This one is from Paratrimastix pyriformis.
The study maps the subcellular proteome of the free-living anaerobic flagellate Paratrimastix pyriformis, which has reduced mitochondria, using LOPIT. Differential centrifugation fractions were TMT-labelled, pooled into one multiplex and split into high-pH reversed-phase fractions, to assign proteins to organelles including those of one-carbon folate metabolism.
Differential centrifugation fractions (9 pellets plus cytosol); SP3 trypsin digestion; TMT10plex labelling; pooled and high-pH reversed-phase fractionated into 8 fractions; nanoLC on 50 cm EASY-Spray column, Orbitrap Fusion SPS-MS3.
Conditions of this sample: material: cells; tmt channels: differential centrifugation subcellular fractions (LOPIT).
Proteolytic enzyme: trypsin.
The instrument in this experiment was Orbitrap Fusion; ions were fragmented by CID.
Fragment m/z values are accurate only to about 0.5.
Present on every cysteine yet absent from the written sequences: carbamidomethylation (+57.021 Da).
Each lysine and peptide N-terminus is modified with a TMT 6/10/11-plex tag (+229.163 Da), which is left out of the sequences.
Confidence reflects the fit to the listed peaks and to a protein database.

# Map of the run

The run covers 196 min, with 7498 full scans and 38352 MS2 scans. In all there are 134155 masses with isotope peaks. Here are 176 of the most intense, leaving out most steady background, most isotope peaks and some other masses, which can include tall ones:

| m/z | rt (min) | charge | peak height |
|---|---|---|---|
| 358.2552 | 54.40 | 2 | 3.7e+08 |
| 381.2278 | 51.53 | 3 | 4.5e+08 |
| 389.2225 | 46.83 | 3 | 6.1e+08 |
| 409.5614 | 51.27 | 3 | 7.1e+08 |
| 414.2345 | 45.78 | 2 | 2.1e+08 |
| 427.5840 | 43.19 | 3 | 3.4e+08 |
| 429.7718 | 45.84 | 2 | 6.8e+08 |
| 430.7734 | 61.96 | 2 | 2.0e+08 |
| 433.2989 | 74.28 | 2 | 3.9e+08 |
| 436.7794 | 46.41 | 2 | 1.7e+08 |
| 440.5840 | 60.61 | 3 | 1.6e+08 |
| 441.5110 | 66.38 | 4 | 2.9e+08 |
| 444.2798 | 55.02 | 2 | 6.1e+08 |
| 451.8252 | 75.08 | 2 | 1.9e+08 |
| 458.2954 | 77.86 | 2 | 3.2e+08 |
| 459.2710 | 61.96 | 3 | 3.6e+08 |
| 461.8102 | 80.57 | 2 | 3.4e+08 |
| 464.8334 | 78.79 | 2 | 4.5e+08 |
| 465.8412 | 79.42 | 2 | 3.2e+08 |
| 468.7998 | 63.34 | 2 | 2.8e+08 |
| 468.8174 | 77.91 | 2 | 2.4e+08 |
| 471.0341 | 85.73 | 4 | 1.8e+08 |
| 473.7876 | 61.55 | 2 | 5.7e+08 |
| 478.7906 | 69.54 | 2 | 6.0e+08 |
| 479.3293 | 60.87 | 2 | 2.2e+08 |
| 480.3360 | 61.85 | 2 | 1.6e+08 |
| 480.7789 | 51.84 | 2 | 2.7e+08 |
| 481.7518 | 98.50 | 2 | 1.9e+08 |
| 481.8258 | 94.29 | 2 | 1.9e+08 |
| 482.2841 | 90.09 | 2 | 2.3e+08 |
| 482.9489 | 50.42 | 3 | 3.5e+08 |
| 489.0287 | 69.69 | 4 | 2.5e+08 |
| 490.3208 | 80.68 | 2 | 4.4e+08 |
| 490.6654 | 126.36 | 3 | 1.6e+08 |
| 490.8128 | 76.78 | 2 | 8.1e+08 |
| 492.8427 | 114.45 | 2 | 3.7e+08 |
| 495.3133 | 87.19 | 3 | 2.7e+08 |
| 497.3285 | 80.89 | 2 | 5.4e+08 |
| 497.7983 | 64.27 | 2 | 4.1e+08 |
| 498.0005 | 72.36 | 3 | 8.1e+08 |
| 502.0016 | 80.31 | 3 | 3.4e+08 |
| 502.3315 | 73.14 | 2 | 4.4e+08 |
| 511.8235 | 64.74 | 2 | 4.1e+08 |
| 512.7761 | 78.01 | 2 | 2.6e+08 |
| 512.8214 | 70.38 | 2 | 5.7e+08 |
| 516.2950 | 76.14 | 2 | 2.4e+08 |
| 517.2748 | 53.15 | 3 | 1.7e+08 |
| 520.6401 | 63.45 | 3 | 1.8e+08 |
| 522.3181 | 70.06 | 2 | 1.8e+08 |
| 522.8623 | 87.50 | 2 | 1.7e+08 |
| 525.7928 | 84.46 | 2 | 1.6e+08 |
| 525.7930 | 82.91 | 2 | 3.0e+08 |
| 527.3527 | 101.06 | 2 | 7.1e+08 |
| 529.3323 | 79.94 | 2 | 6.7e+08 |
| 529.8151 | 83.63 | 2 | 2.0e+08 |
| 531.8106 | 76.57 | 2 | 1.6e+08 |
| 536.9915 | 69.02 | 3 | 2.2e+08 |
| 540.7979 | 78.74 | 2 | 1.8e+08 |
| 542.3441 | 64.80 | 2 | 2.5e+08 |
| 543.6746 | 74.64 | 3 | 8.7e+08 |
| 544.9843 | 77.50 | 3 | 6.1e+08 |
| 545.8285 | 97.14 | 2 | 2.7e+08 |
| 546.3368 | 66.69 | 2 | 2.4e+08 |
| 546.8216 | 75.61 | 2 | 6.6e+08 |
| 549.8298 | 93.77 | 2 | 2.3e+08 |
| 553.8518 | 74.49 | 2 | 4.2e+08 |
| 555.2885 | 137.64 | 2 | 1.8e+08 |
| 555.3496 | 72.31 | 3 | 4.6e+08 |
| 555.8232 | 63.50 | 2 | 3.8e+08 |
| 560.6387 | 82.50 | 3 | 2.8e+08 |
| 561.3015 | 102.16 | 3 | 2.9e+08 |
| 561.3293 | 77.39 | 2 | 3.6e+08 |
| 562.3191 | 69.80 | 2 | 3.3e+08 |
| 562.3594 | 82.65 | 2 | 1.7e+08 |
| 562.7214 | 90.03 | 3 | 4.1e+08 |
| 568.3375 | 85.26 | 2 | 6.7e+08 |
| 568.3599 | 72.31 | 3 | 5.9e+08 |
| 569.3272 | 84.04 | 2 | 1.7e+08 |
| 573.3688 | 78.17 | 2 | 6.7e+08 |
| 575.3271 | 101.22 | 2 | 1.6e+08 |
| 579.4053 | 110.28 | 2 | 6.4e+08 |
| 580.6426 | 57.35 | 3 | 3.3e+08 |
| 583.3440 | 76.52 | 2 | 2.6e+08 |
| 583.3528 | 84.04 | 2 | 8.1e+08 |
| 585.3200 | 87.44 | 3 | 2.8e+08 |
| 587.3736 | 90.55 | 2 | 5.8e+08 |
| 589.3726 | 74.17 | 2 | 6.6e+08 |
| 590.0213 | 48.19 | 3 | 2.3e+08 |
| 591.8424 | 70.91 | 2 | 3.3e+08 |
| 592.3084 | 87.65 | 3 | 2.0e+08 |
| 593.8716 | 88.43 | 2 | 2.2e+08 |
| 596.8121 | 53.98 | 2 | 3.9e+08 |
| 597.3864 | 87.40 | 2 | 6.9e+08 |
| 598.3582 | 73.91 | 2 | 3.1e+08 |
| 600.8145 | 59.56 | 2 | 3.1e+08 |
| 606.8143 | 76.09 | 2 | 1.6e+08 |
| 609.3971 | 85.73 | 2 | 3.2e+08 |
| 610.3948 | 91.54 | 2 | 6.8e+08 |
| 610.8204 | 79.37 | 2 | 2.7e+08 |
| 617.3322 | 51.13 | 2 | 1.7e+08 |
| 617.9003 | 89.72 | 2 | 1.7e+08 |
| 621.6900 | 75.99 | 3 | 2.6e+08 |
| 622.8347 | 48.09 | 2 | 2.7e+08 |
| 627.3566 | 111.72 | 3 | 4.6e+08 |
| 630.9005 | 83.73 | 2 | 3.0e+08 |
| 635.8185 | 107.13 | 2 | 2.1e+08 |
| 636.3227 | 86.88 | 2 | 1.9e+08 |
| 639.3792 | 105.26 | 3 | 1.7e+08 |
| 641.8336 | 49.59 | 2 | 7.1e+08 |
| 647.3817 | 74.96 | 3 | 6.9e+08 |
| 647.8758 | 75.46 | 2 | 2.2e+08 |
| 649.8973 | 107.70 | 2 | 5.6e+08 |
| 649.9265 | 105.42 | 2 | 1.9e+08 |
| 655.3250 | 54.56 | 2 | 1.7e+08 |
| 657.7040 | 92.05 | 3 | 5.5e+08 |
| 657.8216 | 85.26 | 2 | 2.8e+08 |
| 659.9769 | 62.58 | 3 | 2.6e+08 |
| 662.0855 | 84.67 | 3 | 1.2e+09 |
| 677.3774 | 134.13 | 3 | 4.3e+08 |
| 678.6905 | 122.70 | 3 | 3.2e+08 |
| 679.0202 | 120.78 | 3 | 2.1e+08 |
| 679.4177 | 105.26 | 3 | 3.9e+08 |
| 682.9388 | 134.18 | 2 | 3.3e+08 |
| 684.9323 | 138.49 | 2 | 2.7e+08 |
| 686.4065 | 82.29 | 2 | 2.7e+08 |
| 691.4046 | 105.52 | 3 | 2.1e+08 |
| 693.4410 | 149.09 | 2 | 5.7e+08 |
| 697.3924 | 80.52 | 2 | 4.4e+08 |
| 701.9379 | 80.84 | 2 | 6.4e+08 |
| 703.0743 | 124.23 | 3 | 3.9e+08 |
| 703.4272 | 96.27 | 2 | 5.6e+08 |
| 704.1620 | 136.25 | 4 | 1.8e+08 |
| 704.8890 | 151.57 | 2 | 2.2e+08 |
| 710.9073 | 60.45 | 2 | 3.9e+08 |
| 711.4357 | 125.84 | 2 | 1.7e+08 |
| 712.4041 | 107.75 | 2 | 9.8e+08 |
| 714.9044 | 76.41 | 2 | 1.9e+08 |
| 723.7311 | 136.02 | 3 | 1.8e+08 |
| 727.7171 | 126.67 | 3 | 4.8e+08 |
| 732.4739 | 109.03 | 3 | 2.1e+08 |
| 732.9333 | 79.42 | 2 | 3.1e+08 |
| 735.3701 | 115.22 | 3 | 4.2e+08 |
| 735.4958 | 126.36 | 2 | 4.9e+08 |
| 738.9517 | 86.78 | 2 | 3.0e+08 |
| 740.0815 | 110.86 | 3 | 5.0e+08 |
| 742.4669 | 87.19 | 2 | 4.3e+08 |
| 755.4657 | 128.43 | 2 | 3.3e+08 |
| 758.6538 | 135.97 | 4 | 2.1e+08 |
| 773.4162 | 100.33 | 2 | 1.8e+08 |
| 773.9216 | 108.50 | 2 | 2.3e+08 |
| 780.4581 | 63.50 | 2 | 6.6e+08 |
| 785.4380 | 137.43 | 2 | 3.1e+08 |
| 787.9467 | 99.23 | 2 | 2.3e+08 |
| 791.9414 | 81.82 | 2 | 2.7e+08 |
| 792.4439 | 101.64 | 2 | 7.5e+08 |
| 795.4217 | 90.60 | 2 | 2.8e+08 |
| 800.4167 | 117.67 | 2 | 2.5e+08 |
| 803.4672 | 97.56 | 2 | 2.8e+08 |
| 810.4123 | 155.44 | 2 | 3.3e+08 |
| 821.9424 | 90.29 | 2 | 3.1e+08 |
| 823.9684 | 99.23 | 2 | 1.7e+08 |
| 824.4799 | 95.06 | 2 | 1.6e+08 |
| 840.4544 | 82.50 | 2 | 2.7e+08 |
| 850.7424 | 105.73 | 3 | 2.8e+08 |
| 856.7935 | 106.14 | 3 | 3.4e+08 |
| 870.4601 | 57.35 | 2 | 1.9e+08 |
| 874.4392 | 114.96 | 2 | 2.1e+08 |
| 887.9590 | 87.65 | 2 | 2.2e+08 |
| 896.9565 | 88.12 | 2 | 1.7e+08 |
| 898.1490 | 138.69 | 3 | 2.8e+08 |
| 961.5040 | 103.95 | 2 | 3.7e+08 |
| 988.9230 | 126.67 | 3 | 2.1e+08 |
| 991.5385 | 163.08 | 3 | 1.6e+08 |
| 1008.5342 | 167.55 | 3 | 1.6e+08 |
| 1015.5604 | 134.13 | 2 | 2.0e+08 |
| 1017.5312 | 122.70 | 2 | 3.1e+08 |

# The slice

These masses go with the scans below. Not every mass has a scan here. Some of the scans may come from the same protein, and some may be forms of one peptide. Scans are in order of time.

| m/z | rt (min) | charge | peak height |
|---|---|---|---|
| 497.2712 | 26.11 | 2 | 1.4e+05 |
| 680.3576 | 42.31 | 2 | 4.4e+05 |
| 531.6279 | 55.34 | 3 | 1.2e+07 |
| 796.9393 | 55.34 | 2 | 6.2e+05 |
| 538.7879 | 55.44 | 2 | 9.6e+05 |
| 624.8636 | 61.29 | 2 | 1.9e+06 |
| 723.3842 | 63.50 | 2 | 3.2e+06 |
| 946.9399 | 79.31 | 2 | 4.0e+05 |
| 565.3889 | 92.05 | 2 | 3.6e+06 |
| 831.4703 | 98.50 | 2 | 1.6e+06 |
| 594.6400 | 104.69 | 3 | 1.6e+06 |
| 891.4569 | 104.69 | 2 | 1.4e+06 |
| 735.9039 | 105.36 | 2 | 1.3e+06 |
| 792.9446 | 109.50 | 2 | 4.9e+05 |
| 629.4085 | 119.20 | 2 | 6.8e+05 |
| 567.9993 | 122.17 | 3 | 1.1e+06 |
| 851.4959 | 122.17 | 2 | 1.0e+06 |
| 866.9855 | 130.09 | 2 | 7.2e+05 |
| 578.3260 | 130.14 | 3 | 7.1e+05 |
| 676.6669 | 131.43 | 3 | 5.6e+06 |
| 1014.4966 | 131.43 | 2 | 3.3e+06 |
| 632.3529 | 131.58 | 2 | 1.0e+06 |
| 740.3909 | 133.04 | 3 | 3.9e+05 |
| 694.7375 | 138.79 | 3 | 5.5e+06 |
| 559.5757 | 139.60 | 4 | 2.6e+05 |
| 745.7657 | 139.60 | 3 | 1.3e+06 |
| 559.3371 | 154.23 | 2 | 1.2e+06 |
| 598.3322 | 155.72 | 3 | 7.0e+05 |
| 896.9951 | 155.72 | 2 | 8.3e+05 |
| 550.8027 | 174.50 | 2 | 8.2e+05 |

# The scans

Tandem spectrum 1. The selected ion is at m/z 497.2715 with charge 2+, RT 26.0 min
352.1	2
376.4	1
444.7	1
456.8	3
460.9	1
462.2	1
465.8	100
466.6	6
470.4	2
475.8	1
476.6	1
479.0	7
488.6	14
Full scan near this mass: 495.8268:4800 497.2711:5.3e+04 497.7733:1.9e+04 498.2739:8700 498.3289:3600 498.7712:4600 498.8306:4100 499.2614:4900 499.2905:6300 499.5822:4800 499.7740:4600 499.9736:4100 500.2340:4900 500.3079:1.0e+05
Possible peptides: no confident match

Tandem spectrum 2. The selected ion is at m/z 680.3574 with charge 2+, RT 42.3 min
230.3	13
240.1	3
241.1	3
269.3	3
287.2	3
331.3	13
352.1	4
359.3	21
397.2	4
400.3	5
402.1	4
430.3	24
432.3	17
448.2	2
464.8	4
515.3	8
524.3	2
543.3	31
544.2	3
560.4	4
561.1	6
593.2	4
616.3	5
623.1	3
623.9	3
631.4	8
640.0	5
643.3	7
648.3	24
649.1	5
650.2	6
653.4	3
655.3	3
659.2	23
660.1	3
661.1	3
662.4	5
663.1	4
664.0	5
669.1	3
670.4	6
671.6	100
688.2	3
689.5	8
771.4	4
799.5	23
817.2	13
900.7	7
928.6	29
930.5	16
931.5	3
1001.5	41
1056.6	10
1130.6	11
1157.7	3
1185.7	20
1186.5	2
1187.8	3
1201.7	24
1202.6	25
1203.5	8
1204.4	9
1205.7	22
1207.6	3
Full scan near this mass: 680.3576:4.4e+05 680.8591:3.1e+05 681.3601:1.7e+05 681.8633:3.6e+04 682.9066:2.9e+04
Possible peptides:
- EALQQEQER	99%
Fragment annotation: precursor-H2O++ at 671.6, y8 at 1001.5, b3 at 543.3, b6 at 928.6, b2 at 430.3, b5 at 799.5, b1 at 359.3, b8 at 1185.7, y3 at 432.3, y7 at 930.5, a1 at 331.3, b7 at 1056.6, y5 at 689.5, b4-H2O at 653.4, b3 13C at 544.2, a8 at 1157.7, y7 13C at 931.5, y2-NH3 at 287.2

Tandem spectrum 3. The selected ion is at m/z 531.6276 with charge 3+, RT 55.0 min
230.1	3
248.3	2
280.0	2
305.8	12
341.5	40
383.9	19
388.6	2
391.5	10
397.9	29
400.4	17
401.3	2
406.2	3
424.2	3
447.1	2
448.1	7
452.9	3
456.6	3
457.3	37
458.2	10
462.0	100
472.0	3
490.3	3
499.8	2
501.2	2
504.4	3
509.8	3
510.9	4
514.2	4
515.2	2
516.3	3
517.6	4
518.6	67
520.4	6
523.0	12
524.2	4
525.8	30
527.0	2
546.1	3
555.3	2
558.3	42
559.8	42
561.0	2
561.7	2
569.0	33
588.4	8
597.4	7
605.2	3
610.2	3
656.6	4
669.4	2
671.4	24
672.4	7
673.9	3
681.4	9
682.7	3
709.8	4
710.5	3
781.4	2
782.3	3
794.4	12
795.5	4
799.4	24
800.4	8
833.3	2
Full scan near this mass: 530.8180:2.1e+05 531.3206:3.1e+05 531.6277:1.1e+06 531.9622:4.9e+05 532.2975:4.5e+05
Possible peptides:
- GHADAIQLTGPQR	99%
Fragment annotation: b7++ at 462.0, b8++ at 518.6, y5 at 558.3, b9-H2O++ at 559.8, b5++ at 341.5, y4 at 457.3, b9++ at 569.0, precursor-H2O+++ at 525.8, b6++ at 397.9, y7 at 799.4, y6 at 671.4, y7++ or y3 at 400.4, b4++ at 305.8, b6 at 794.4, y7-H2O++ at 391.5, y4 13C at 458.2, b5 at 681.4, b10-H2O++ at 588.4, y7 13C at 800.4, b10++ at 597.4, y6 13C at 672.4, b6 13C at 795.5, b2-H2O at 406.2, b2 at 424.2

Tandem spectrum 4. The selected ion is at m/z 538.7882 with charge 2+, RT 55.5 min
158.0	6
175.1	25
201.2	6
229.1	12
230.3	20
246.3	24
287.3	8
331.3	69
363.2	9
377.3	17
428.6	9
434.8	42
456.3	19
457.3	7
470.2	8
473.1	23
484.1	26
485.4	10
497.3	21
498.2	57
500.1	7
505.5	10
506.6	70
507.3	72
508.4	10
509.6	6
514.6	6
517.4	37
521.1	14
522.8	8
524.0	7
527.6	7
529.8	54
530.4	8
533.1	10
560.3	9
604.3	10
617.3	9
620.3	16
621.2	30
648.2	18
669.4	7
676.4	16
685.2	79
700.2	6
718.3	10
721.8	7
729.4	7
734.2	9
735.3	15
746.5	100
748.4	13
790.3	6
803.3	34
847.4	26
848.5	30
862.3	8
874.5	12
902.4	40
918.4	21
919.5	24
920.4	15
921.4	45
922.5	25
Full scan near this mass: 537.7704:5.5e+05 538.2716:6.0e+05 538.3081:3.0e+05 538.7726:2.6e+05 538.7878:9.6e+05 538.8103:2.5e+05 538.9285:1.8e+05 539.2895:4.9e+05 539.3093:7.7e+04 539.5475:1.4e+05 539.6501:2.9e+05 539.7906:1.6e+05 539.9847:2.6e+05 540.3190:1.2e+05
Possible peptides:
- GWSGEGVR	99%
Fragment annotation: b5 at 746.5, y3 at 331.3, precursor-H2O++ at 529.8, b7 at 902.4, y5 at 517.4, b6 at 803.3, y1 at 175.1, b2 at 473.1, y6 at 604.3, b3 at 560.3, b4 at 617.3, b1 at 287.3, b5-NH3 at 729.4, y1-NH3 at 158.0, y7 at 790.3

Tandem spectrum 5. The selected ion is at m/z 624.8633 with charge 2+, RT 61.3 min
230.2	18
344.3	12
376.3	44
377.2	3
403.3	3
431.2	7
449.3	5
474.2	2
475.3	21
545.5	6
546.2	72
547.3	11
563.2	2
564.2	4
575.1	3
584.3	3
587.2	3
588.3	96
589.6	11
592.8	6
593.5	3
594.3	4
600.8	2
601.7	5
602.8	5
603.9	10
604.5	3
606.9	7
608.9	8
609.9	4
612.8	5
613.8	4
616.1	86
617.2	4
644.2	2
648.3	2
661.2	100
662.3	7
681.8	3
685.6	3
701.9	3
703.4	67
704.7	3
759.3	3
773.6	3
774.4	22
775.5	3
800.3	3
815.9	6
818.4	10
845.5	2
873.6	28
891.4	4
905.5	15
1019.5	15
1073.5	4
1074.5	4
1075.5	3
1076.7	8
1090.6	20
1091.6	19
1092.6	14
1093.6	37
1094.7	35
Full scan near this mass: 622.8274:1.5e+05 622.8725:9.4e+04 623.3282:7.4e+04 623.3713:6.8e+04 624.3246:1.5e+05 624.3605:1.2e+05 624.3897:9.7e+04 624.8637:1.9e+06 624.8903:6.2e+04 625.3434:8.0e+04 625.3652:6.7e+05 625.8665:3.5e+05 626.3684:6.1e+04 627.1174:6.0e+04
Possible peptides:
- NSDDIVK	99%
Fragment annotation: b4 at 661.2, y3 at 588.3, precursor-H2O++ at 616.1, b3 at 546.2, y4 at 703.4, y1 at 376.3, b6 at 873.6, b5 at 774.4, y2 at 475.3, y6 at 905.5, b1 at 344.3, b3 13C at 547.3, y5 at 818.4, b2 at 431.2, b4 13C at 662.3, a2 at 403.3, b5 13C at 775.5, y1 13C at 377.2, b4-NH3 at 644.2, a6 at 845.5

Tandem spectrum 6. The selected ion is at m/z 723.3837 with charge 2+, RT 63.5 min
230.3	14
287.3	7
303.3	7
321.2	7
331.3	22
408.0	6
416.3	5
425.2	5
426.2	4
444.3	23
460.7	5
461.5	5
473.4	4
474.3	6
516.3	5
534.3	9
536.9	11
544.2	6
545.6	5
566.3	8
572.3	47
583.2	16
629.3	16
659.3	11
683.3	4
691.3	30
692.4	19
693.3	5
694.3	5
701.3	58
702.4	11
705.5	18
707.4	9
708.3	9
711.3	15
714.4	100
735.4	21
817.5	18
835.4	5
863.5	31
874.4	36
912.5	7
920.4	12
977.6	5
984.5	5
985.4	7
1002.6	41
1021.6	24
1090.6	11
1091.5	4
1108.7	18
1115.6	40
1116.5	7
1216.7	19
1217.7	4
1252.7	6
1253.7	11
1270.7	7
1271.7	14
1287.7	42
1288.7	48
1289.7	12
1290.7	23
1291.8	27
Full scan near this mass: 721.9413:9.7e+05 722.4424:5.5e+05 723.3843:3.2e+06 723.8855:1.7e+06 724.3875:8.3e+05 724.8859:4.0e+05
Possible peptides:
- TLQYQGTSYR	99%
Fragment annotation: precursor-H2O++ at 714.4, b3 at 572.3, y8 at 1002.6, y9 at 1115.6, y7 at 874.4, b5 at 863.5, b7 at 1021.6, b2 at 444.3, b1 at 331.3, b4 at 735.4, b8 at 1108.7, y5 at 583.2, y6 at 711.3, b9 at 1271.7, b8-H2O at 1090.6, b9-H2O at 1253.7, a4 at 707.4, y5-NH3 at 566.3, a1 at 303.3, y2-NH3 at 321.2, y9 13C at 1116.5, y8-NH3 at 985.4, a3 at 544.2, a2 at 416.3, y8-H2O at 984.5, y3 at 425.2, a5 at 835.4, b8-H2O 13C at 1091.5

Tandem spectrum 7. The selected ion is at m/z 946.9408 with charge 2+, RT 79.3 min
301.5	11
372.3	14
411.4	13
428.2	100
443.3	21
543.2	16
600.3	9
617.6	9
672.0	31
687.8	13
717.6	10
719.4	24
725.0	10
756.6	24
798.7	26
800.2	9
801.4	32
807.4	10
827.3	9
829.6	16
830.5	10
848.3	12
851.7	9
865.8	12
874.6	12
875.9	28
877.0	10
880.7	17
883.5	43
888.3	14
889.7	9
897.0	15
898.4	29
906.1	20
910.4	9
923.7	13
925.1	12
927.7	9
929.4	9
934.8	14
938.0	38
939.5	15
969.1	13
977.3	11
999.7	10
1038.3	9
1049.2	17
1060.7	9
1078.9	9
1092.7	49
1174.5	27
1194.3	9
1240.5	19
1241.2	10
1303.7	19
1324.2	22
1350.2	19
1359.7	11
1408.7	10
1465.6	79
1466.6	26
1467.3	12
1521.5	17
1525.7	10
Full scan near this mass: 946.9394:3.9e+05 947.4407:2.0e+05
Possible peptides:
- AAAFEEEDEEDGPVR	99%
Fragment annotation: y4 at 428.2, b11 at 1465.6, b8 at 1092.7, precursor-H2O++ at 938.0, y7 at 801.4, y6 at 672.0, y8-H2O at 898.4, y10 at 1174.5, b11 13C at 1466.6, b5 at 719.4, b3 at 443.3, y11 at 1303.7, y13 at 1521.5, y5 at 543.2, b2 at 372.3, b6 at 848.3, b7 at 977.3

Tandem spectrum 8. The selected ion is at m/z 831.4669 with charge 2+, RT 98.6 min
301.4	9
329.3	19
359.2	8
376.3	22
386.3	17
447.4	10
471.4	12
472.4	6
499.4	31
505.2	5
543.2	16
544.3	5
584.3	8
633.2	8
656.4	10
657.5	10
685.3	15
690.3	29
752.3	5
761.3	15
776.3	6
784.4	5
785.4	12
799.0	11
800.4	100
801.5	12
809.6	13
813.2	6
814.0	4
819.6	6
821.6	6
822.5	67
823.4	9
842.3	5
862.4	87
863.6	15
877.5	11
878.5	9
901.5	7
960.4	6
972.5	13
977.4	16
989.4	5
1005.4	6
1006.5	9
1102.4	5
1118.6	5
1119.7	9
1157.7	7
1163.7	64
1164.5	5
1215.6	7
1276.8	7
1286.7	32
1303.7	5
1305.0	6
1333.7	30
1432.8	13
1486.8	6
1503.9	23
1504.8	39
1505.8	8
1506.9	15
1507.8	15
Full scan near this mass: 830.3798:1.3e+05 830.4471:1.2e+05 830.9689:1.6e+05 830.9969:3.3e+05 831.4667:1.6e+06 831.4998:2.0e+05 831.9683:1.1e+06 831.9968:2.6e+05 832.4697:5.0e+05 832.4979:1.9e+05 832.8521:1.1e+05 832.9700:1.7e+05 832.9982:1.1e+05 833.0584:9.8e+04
Possible peptides:
- VGIWDTAGQEK	99%
Fragment annotation: b5 at 800.4, y6 at 862.4, precursor-H2O++ at 822.5, y8 at 1163.7, b10 at 1286.7, b3 at 499.4, y10 at 1333.7, y4 at 690.3, y1 at 376.3, b1 at 329.3, b2 at 386.3, y7 at 977.4, y5 at 761.3, b4 at 685.3, b7 at 972.5, a3 at 471.4, b5 13C at 801.5, a4 at 657.5, a1 at 301.4, y1-NH3 at 359.2, y3 at 633.2, y9 at 1276.8, b9 at 1157.7, b6 at 901.5, y7-NH3 at 960.4, y8 13C at 1164.5, y2 at 505.2

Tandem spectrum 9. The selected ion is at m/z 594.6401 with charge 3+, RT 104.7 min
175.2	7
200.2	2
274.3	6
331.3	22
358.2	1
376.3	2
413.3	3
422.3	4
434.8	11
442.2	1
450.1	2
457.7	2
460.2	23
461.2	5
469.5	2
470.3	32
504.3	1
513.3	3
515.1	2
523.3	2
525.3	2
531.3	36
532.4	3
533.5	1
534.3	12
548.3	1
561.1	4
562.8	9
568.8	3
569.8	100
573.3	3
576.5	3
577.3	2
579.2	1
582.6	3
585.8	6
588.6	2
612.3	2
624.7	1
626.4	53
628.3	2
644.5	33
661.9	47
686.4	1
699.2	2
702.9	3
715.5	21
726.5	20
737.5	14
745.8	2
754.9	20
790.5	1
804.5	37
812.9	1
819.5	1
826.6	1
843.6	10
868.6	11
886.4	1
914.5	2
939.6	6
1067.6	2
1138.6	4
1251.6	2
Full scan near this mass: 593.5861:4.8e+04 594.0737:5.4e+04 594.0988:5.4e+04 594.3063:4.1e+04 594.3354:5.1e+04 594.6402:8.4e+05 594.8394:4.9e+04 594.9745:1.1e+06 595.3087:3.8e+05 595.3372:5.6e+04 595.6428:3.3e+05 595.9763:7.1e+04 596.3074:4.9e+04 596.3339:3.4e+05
Possible peptides:
- GYTGEMAQAIAEGVR	99%
Fragment annotation: b9++ at 569.8, b10++ at 626.4, b11++ at 661.9, b14++ at 804.5, y5 at 531.3, y6 at 644.5, b7++ at 470.3, y4 at 460.2, y3 at 331.3, y7 at 715.5, b13++ at 754.9, b12++ at 726.5, b5 at 737.5, b8++ at 534.3, b6++ at 434.8, b6 at 868.6, y8 at 843.6, y1 at 175.2, y2 at 274.3, b7 at 939.6, y4 13C at 461.2, b9 at 1138.6, b9-H2O++ at 561.1, y5 13C at 532.4, y5-H2O at 513.3, y8-H2O++ at 413.3, b8-H2O++ at 525.3, b8 at 1067.6

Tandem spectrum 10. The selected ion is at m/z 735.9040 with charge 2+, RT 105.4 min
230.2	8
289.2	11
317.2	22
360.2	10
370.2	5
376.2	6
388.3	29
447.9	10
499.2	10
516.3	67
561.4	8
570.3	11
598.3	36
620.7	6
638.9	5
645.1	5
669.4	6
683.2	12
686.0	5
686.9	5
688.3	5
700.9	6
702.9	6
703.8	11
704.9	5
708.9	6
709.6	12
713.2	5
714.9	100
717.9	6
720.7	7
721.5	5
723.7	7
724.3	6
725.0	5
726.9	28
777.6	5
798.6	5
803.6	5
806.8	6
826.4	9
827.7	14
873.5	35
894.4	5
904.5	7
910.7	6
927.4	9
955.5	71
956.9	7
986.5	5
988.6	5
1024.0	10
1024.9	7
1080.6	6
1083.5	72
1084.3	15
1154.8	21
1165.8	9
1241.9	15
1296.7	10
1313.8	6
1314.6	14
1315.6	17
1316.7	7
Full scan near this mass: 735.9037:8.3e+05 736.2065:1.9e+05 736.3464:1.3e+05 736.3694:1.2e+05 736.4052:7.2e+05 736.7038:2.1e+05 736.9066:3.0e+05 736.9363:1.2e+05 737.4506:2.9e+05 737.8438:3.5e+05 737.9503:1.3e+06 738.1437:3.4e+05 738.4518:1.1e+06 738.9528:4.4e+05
Possible peptides:
- SAPLPMEPIMR	99%
Fragment annotation: y9 at 1083.5, b7 at 955.5, y4 at 516.3, b4 at 598.3, y7 at 873.5, b2 at 388.3, precursor-H2O++ at 726.9, b1 at 317.2, y10 at 1154.8, a1 or y2-NH3 at 289.2, a2 at 360.2, b10 at 1296.7, y4-NH3 at 499.2, b9 at 1165.8, b6 at 826.4, y8 at 986.5, b2-H2O at 370.2, a6 at 798.6

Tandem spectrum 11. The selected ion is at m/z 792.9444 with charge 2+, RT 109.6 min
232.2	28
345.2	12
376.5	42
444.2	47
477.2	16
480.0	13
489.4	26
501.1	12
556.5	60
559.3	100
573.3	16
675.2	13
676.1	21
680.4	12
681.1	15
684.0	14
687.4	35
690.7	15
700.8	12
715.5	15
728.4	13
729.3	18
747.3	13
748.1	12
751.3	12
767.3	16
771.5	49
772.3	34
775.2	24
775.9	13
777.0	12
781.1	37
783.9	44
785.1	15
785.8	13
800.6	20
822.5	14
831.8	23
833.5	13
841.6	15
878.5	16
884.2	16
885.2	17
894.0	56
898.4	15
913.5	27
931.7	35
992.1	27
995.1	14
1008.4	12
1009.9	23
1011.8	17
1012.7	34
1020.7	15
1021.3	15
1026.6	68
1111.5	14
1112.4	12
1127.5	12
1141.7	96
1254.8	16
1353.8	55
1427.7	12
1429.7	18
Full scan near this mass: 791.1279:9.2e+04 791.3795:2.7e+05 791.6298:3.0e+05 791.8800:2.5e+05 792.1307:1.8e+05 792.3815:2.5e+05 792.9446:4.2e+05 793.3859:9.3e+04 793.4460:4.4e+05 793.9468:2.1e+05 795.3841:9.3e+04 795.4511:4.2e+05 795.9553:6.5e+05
Possible peptides:
- TLDQILVEPDGR	99%
Fragment annotation: b3 at 559.3, y10 or b8 at 1141.7, y9 at 1026.6, b10 at 1353.8, y4 or b2 at 444.2, precursor-H2O++ at 783.9, b4 at 687.4, b7 at 1012.7, y2 at 232.2, b6 at 913.5, b5 at 800.6, y11 at 1254.8, y5 at 573.3, y8 at 898.4

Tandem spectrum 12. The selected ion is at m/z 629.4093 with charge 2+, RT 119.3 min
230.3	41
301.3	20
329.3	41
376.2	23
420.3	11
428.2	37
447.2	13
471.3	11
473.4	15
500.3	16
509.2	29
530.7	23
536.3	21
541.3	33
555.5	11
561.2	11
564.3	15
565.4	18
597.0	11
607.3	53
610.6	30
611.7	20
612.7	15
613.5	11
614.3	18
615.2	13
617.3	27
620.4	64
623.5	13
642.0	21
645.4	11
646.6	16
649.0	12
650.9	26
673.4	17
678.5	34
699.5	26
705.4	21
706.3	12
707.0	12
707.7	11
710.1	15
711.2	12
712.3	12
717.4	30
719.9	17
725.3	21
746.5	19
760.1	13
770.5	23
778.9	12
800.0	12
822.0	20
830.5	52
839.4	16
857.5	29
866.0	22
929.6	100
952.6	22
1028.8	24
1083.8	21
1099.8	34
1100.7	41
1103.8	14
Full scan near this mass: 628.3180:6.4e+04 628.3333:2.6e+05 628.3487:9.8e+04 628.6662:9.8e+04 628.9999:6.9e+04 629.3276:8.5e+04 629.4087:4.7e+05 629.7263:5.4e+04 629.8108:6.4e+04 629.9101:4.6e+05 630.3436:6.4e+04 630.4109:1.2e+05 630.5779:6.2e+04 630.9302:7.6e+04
Possible peptides:
- VVLSAASLLR	95%
Fragment annotation: y9 at 929.6, precursor-H2O++ at 620.4, y8 at 830.5, b1 at 329.3, b2 at 428.2, b3 at 541.3, y7 at 717.4, b7 at 857.5, b5 at 699.5, b6 at 770.5, b8-H2O at 952.6, b9 at 1083.8, a1 at 301.3, b7-H2O at 839.4, y4-NH3 at 471.3

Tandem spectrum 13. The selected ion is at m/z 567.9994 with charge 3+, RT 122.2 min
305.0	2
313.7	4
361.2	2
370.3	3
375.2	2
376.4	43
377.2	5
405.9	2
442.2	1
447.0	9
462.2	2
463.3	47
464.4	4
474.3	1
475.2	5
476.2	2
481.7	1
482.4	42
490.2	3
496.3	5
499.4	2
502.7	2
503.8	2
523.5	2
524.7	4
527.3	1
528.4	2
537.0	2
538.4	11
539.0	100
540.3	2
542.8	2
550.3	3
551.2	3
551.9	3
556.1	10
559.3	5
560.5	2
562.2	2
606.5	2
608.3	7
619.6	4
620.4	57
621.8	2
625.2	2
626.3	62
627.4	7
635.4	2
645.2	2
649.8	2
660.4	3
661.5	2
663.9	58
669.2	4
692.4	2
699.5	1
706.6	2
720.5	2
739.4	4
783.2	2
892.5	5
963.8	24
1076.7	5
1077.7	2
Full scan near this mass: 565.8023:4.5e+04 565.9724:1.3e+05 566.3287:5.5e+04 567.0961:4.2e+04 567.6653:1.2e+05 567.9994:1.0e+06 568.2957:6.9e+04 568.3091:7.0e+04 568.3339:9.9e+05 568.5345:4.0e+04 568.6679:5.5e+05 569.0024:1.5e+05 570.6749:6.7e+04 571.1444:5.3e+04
Possible peptides:
- LVSYAEAIYSK	99%
Fragment annotation: b8++ at 539.0, y3 at 626.3, b10++ at 663.9, b9++ at 620.4, y2 at 463.3, y1 at 376.4, b7++ at 482.4, b6++ at 447.0, y3 13C at 627.4, b8 at 1076.7, b6 at 892.5, y1 13C at 377.2, y3++ at 313.7, y4 at 739.4, y2 13C at 464.4, y4++ at 370.3, b8 13C at 1077.7

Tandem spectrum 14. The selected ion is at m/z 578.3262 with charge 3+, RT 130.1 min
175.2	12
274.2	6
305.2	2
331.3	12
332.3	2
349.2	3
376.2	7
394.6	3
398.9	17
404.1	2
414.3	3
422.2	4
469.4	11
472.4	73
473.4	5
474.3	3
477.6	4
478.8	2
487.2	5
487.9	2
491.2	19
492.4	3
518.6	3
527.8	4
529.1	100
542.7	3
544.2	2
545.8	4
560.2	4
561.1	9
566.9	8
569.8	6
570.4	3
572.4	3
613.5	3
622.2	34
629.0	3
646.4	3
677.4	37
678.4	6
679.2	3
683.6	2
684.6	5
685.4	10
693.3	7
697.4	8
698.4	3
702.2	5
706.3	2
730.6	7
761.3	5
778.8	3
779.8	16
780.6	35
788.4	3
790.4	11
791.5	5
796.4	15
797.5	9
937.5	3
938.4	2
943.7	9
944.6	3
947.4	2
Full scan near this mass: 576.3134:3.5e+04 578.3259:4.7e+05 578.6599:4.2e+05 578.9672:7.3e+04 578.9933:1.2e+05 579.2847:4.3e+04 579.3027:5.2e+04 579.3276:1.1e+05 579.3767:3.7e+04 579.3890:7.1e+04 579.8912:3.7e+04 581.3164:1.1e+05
Possible peptides:
- AIPADVFLVSCGVR	99%
Fragment annotation: b8++ at 529.1, b7++ at 472.4, y6 at 677.4, b10++ at 622.2, y4 at 491.2, b6++ at 398.9, b13++ at 779.8, b6 at 796.4, y1 at 175.2, y3 at 331.3, y8++ at 469.4, y7 at 790.4, b7 at 943.7, b6 13C at 797.5, b5 at 697.4, y2 at 274.2, y6 13C at 678.4, y7 13C at 791.5, b2 at 414.3, y8 at 937.5, y4 13C at 492.4, b7 13C at 944.6, b5 13C at 698.4, y8 13C at 938.4

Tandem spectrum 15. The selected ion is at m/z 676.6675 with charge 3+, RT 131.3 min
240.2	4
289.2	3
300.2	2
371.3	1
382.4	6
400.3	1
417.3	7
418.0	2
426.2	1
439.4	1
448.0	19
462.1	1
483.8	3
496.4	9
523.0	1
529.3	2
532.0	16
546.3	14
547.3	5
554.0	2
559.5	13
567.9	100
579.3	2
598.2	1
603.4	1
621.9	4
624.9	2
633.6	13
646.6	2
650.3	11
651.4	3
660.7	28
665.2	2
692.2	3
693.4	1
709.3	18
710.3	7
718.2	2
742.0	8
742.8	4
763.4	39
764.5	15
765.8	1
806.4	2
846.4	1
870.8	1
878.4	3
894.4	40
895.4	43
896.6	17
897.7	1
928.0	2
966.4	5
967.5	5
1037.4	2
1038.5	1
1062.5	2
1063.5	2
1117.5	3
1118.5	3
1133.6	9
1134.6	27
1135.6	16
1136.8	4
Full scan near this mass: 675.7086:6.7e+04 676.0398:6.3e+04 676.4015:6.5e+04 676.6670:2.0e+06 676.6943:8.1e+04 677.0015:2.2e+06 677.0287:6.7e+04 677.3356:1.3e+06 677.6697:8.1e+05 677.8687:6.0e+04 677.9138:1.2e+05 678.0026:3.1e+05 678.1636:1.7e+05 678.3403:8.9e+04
Possible peptides:
- DSFAIMPAAWYEQNR	99%
Fragment annotation: y9++ at 567.9, y6 at 895.4, b6 at 894.4, b5 at 763.4, b10++ at 660.7, y9 at 1134.6, b6++ or y6++ at 448.0, y5 at 709.3, y6 13C at 896.6, b8++ at 532.0, y9 13C at 1135.6, b5 13C at 764.5, y4 at 546.3, y10++ at 633.6, b4 at 650.3, b7++ at 496.4, b9 at 1133.6, b11++ at 742.0, y5 13C at 710.3, y3 at 417.3, y7 at 966.4, y4 13C at 547.3, y2 at 289.2, y5-NH3 at 692.2, y9-NH3 at 1117.5, y7++ at 483.8, y6-NH3 at 878.4, b12++ at 806.4, y4-NH3 at 529.3, b8 at 1062.5, y5-NH3 13C at 693.4

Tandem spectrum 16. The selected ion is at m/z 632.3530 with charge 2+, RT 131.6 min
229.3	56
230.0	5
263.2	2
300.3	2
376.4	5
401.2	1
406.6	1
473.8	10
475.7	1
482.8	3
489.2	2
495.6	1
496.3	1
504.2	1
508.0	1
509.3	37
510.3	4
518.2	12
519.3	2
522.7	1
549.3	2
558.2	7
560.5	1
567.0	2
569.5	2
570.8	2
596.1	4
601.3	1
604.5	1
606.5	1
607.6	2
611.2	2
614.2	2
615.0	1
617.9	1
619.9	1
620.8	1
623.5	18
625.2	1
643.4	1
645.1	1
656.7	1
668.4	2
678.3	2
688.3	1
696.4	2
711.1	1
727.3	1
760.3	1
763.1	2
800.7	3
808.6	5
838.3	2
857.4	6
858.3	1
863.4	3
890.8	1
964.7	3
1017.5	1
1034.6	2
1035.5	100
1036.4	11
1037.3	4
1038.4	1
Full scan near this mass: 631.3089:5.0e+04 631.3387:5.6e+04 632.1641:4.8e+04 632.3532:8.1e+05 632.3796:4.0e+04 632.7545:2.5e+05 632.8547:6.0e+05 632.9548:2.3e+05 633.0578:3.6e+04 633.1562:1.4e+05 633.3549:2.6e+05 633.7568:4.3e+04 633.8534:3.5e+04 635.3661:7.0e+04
Possible peptides:
- FMVAGQTAPL	99%
Fragment annotation: b8 at 1035.5, y2 at 229.3, precursor-H2O++ at 623.5, b8 13C at 1036.4, b7 at 964.7, b6 at 863.4, y3 at 300.3, b3 at 607.6

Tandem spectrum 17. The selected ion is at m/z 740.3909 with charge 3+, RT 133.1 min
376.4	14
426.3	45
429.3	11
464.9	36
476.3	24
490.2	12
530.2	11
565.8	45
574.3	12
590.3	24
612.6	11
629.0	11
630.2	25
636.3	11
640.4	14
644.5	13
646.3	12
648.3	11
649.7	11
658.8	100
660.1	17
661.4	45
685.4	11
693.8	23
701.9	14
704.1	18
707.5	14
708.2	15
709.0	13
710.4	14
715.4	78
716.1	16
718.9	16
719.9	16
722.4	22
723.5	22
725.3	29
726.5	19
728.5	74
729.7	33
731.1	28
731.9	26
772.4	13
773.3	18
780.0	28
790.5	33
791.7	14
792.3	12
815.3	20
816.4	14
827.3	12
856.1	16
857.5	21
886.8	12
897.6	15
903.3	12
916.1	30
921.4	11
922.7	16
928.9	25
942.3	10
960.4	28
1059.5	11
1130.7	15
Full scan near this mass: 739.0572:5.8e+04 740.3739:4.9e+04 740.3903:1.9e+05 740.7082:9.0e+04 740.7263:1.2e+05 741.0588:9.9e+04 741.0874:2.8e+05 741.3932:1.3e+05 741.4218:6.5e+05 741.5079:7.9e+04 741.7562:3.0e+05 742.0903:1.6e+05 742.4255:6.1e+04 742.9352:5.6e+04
Possible peptides:
- IADSGALAMAEGLEANSTLR	99%
Fragment annotation: b12++ at 658.8, b13++ at 715.4, b10++ at 565.8, y6 at 661.4, b8++ at 464.9, y7 at 790.5, b17++ at 916.1, y9 at 960.4, b14++ at 780.0, y5 at 590.3, y4 at 476.3, b7 at 857.5, y7-NH3 at 773.3, b10 at 1130.7, y7 13C at 791.7, y7-H2O at 772.4, y12++ at 646.3, b9 at 1059.5

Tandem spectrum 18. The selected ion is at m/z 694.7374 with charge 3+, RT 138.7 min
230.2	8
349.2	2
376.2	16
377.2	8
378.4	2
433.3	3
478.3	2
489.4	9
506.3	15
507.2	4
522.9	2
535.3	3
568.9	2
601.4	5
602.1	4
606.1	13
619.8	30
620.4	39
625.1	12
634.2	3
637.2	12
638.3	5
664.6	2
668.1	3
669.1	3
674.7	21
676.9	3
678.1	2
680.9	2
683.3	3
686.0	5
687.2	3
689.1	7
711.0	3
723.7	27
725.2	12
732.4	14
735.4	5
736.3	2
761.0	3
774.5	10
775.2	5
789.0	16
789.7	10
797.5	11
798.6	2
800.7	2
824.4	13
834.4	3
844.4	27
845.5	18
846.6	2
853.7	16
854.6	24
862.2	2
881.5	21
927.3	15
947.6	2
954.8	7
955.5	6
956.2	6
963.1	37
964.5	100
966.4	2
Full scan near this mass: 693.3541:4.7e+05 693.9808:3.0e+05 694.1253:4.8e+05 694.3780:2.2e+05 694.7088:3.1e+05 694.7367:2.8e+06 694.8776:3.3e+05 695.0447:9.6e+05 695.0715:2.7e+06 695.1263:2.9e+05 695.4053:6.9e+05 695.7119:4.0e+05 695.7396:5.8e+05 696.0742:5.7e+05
Possible peptides:
- FEMPFKPLVVNFR	99%
Fragment annotation: b6++ at 619.8, y10++ at 723.7, y7 at 844.4, b5 at 881.5, y7 13C at 845.5, y12++ at 853.7, y11++ at 789.0, b2 at 506.3, b10++ at 824.4, b3 at 637.2, b8++ at 725.2, b9++ at 774.5, b12++ at 954.8, y8++ at 601.4, b3 13C at 638.3, b2 13C at 507.2, y5 at 634.2, y4 at 535.3, a1 at 349.2, a2 at 478.3

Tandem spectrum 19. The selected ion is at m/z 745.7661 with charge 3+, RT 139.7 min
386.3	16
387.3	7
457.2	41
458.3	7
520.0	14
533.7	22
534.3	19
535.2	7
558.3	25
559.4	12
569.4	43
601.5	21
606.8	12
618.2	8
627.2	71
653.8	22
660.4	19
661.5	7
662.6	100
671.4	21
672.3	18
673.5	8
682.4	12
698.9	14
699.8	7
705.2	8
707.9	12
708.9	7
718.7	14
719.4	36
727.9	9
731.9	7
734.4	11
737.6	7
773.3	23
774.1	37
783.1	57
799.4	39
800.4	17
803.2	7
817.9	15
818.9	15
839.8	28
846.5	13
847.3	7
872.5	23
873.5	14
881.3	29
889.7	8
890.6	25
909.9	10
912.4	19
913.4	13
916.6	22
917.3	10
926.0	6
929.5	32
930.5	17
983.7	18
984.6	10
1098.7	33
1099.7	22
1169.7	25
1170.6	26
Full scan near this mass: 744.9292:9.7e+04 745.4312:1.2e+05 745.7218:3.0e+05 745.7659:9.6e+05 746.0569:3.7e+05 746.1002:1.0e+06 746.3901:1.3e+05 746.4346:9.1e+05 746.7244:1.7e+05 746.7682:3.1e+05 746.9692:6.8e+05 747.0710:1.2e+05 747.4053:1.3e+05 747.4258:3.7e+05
Against scan 3, this peptide measures about 642.42 Da heavier. Shared peaks include that scan's y4, y5, y6 and y7. Moved by the same mass, divided by the ion's charge: that scan's b4++ to 627.2 (b10++ here), b5++ to 662.6 (b11++ here), b6++ to 719.4 (b12++ here), b7++ to 783.1 (b13++ here), b8++ to 839.8 (b14++ here).
Possible peptides:
- LVAFLVGHADAIQLTGPQR	99%
Fragment annotation: b11++ at 662.6, b10++ at 627.2, b13++ at 783.1, b9++ at 569.4, y4 at 457.2, y7 at 799.4, b13-H2O++ at 774.1, b12++ at 719.4, y10 at 1098.7, b7 at 929.5, b14++ at 839.8, y5 at 558.3, y11 at 1169.7, b6 at 872.5, b8++ at 533.7, y10 13C at 1099.7, y6 at 671.4, y8 at 912.4, b4 at 660.4, y9 at 983.7, b7 13C at 930.5, y7 13C at 800.4, b6 13C at 873.5, y8 13C at 913.4, y5 13C at 559.4, y13++ at 682.4, y9 13C at 984.6, y14++ at 731.9, y4 13C at 458.3, b4 13C at 661.5

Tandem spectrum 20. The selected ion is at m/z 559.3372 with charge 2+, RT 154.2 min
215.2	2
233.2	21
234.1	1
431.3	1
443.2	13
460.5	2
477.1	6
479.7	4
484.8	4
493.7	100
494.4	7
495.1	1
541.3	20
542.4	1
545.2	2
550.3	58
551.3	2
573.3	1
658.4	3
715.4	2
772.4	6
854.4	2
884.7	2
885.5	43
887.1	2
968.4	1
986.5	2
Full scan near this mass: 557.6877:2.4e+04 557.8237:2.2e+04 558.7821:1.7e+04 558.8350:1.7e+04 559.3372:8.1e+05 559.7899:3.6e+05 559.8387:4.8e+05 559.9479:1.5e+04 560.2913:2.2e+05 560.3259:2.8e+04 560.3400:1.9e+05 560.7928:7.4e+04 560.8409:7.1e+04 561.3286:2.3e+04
Possible peptides:
- SLDLGGLTL	99%
Fragment annotation: precursor-H2O++ at 550.3, b7 at 885.5, y2 at 233.2, y5-NH3 or b7++ at 443.2, b6 at 772.4, b4 at 658.4, b3 at 545.2, b5 at 715.4, b8 at 986.5

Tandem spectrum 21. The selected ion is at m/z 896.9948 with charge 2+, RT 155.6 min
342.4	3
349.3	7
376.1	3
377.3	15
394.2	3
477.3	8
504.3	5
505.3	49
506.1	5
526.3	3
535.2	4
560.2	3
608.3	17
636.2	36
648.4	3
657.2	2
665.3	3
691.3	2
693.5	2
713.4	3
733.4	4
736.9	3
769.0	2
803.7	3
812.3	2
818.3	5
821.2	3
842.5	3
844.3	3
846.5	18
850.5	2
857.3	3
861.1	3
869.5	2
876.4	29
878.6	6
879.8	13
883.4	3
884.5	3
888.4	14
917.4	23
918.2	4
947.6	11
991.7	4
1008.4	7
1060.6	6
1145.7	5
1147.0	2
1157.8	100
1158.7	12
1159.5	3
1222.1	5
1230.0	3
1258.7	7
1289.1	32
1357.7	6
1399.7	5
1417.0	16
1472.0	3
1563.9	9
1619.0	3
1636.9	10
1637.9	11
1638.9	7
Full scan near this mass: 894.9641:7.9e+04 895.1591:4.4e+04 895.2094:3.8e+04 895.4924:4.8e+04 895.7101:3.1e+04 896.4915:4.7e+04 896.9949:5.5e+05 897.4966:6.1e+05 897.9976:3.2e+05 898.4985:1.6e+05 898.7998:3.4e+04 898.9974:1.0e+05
Possible peptides:
- FQMPLAPMIVNFR	99%
Fragment annotation: y10 at 1157.8, b2 at 505.3, b3 at 636.2, y11 at 1289.1, y7 at 876.4, b6 at 917.4, b5 at 846.5, a3 at 608.3, y12 at 1417.0, b1 at 377.3, precursor-H2O++ at 888.4, y10 13C at 1158.7, y8 at 947.6, a2 at 477.3, b9 at 1258.7, a1 at 349.3, b10 at 1357.7, y9 at 1060.6, y12-NH3 at 1399.7, b2 13C at 506.1, b8 at 1145.7, y4 at 535.2, b4 at 733.4, b11 at 1472.0, b12 at 1619.0, y5 at 648.4

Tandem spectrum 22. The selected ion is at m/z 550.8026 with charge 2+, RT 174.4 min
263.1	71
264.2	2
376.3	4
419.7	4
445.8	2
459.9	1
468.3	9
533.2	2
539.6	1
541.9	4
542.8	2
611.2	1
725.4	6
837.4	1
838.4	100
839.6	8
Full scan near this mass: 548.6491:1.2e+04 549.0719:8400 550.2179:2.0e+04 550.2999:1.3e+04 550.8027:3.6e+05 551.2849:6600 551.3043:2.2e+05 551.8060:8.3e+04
Possible peptides:
- SFFNLPF	95%
Fragment annotation: b5 at 838.4, y2 at 263.1, b6++ at 468.3, b5 13C at 839.6, b4 at 725.4, precursor-H2O++ at 541.9, y3 at 376.3

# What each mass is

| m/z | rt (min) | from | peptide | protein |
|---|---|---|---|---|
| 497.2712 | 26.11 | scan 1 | unlabelled | - |
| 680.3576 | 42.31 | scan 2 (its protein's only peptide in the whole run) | EALQQEQER | Calpain-type cysteine protease ADL1 (A0ABQ8V085) (rests on one peptide) |
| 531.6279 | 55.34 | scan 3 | GHADAIQLTGPQR | Uncharacterized protein (A0ABQ8UHC3) |
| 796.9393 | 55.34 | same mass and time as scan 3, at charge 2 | GHADAIQLTGPQR | Uncharacterized protein (A0ABQ8UHC3) |
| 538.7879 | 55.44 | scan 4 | GWSGEGVR | Flavo-diiron protein FprA1 (A0ABQ8UF57) |
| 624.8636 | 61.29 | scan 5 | NSDDIVK | UvrD-like helicase ATP-binding domain-containing protein (A0ABQ8UC03) |
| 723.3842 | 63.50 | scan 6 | TLQYQGTSYR | GTP-binding protein (A0ABQ8UQJ9) |
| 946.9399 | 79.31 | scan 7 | AAAFEEEDEEDGPVR | UvrD-like helicase ATP-binding domain-containing protein (A0ABQ8UC03) |
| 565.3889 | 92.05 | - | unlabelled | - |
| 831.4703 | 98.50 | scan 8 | VGIWDTAGQEK | GTP-binding protein (A0ABQ8UQJ9) |
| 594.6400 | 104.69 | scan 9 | GYTGEMAQAIAEGVR | Flavo-diiron protein FprA1 (A0ABQ8UF57) |
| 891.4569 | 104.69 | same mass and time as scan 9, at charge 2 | GYTGEMAQAIAEGVR | Flavo-diiron protein FprA1 (A0ABQ8UF57) |
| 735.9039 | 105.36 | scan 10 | SAPLPMEPIMR | Flavo-diiron protein FprA1 (A0ABQ8UF57) |
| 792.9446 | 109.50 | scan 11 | TLDQILVEPDGR | Flavo-diiron protein FprA1 (A0ABQ8UF57) |
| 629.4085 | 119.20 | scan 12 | VVLSAASLLR | TmcB/TmcC TPR repeats domain-containing protein (A0ABQ8U563) |
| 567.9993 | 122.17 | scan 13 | LVSYAEAIYSK | TmcB/TmcC TPR repeats domain-containing protein (A0ABQ8U563) |
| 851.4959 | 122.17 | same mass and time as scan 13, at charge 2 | LVSYAEAIYSK | TmcB/TmcC TPR repeats domain-containing protein (A0ABQ8U563) |
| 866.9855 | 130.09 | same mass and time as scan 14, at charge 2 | AIPADVFLVSCGVR | Flavo-diiron protein FprA1 (A0ABQ8UF57) |
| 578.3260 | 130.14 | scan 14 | AIPADVFLVSCGVR | Flavo-diiron protein FprA1 (A0ABQ8UF57) |
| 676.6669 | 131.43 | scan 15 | DSFAIMPAAWYEQNR | Flavo-diiron protein FprA1 (A0ABQ8UF57) |
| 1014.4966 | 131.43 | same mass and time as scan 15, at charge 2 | DSFAIMPAAWYEQNR | Flavo-diiron protein FprA1 (A0ABQ8UF57) |
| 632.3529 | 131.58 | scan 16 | FMVAGQTAPL | Flavo-diiron protein FprA1 (A0ABQ8UF57) |
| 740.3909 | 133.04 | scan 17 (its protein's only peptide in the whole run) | IADSGALAMAEGLEANSTLR | NOD3 protein (A0ABQ8UDH9) (rests on one peptide) |
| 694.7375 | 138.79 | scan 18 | FEMPFKPLVVNFR | Flavo-diiron protein FprA1 (A0ABQ8UF57) |
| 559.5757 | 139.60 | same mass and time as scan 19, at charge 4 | LVAFLVGHADAIQLTGPQR | Uncharacterized protein (A0ABQ8UHC3) |
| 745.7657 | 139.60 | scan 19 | LVAFLVGHADAIQLTGPQR | Uncharacterized protein (A0ABQ8UHC3) |
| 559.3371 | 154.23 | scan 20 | SLDLGGLTL | Flavo-diiron protein FprA1 (A0ABQ8UF57) |
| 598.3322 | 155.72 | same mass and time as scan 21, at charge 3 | FQMPLAPMIVNFR | Flavo-diiron protein FprA1 (A0ABQ8UF57) |
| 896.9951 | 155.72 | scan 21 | FQMPLAPMIVNFR | Flavo-diiron protein FprA1 (A0ABQ8UF57) |
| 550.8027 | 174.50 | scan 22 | SFFNLPF | UvrD-like helicase ATP-binding domain-containing protein (A0ABQ8UC03) |

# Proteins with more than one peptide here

- Scans 3 and 19: 2 peptides of Uncharacterized protein (PAPYR_6161, A0ABQ8UHC3). These scans cover residues 85-103 of its 162 residues.
- Scans 4, 9, 10, 11, 14, 15, 16, 18, 20 and 21: 10 peptides of Flavo-diiron protein FprA1 (PAPYR_9608, A0ABQ8UF57). These scans cover residues 272-286, 358-365, 377-389, 573-581, 811-823, 984-998, 1040-1050, 1138-1149 and 1155-1178 of its 1335 residues.
- Scans 5, 7 and 22: 3 peptides of UvrD-like helicase ATP-binding domain-containing protein (PAPYR_7829, A0ABQ8UC03). These scans cover residues 75-81, 191-197 and 730-744 of its 1579 residues.
- Scans 6 and 8: 2 peptides of GTP-binding protein (PAPYR_4353, A0ABQ8UQJ9). These scans cover residues 53-73 of its 219 residues.
- Scans 12 and 13: 2 peptides of TmcB/TmcC TPR repeats domain-containing protein (PAPYR_12713, A0ABQ8U563). These scans cover residues 376-386 and 742-751 of its 883 residues.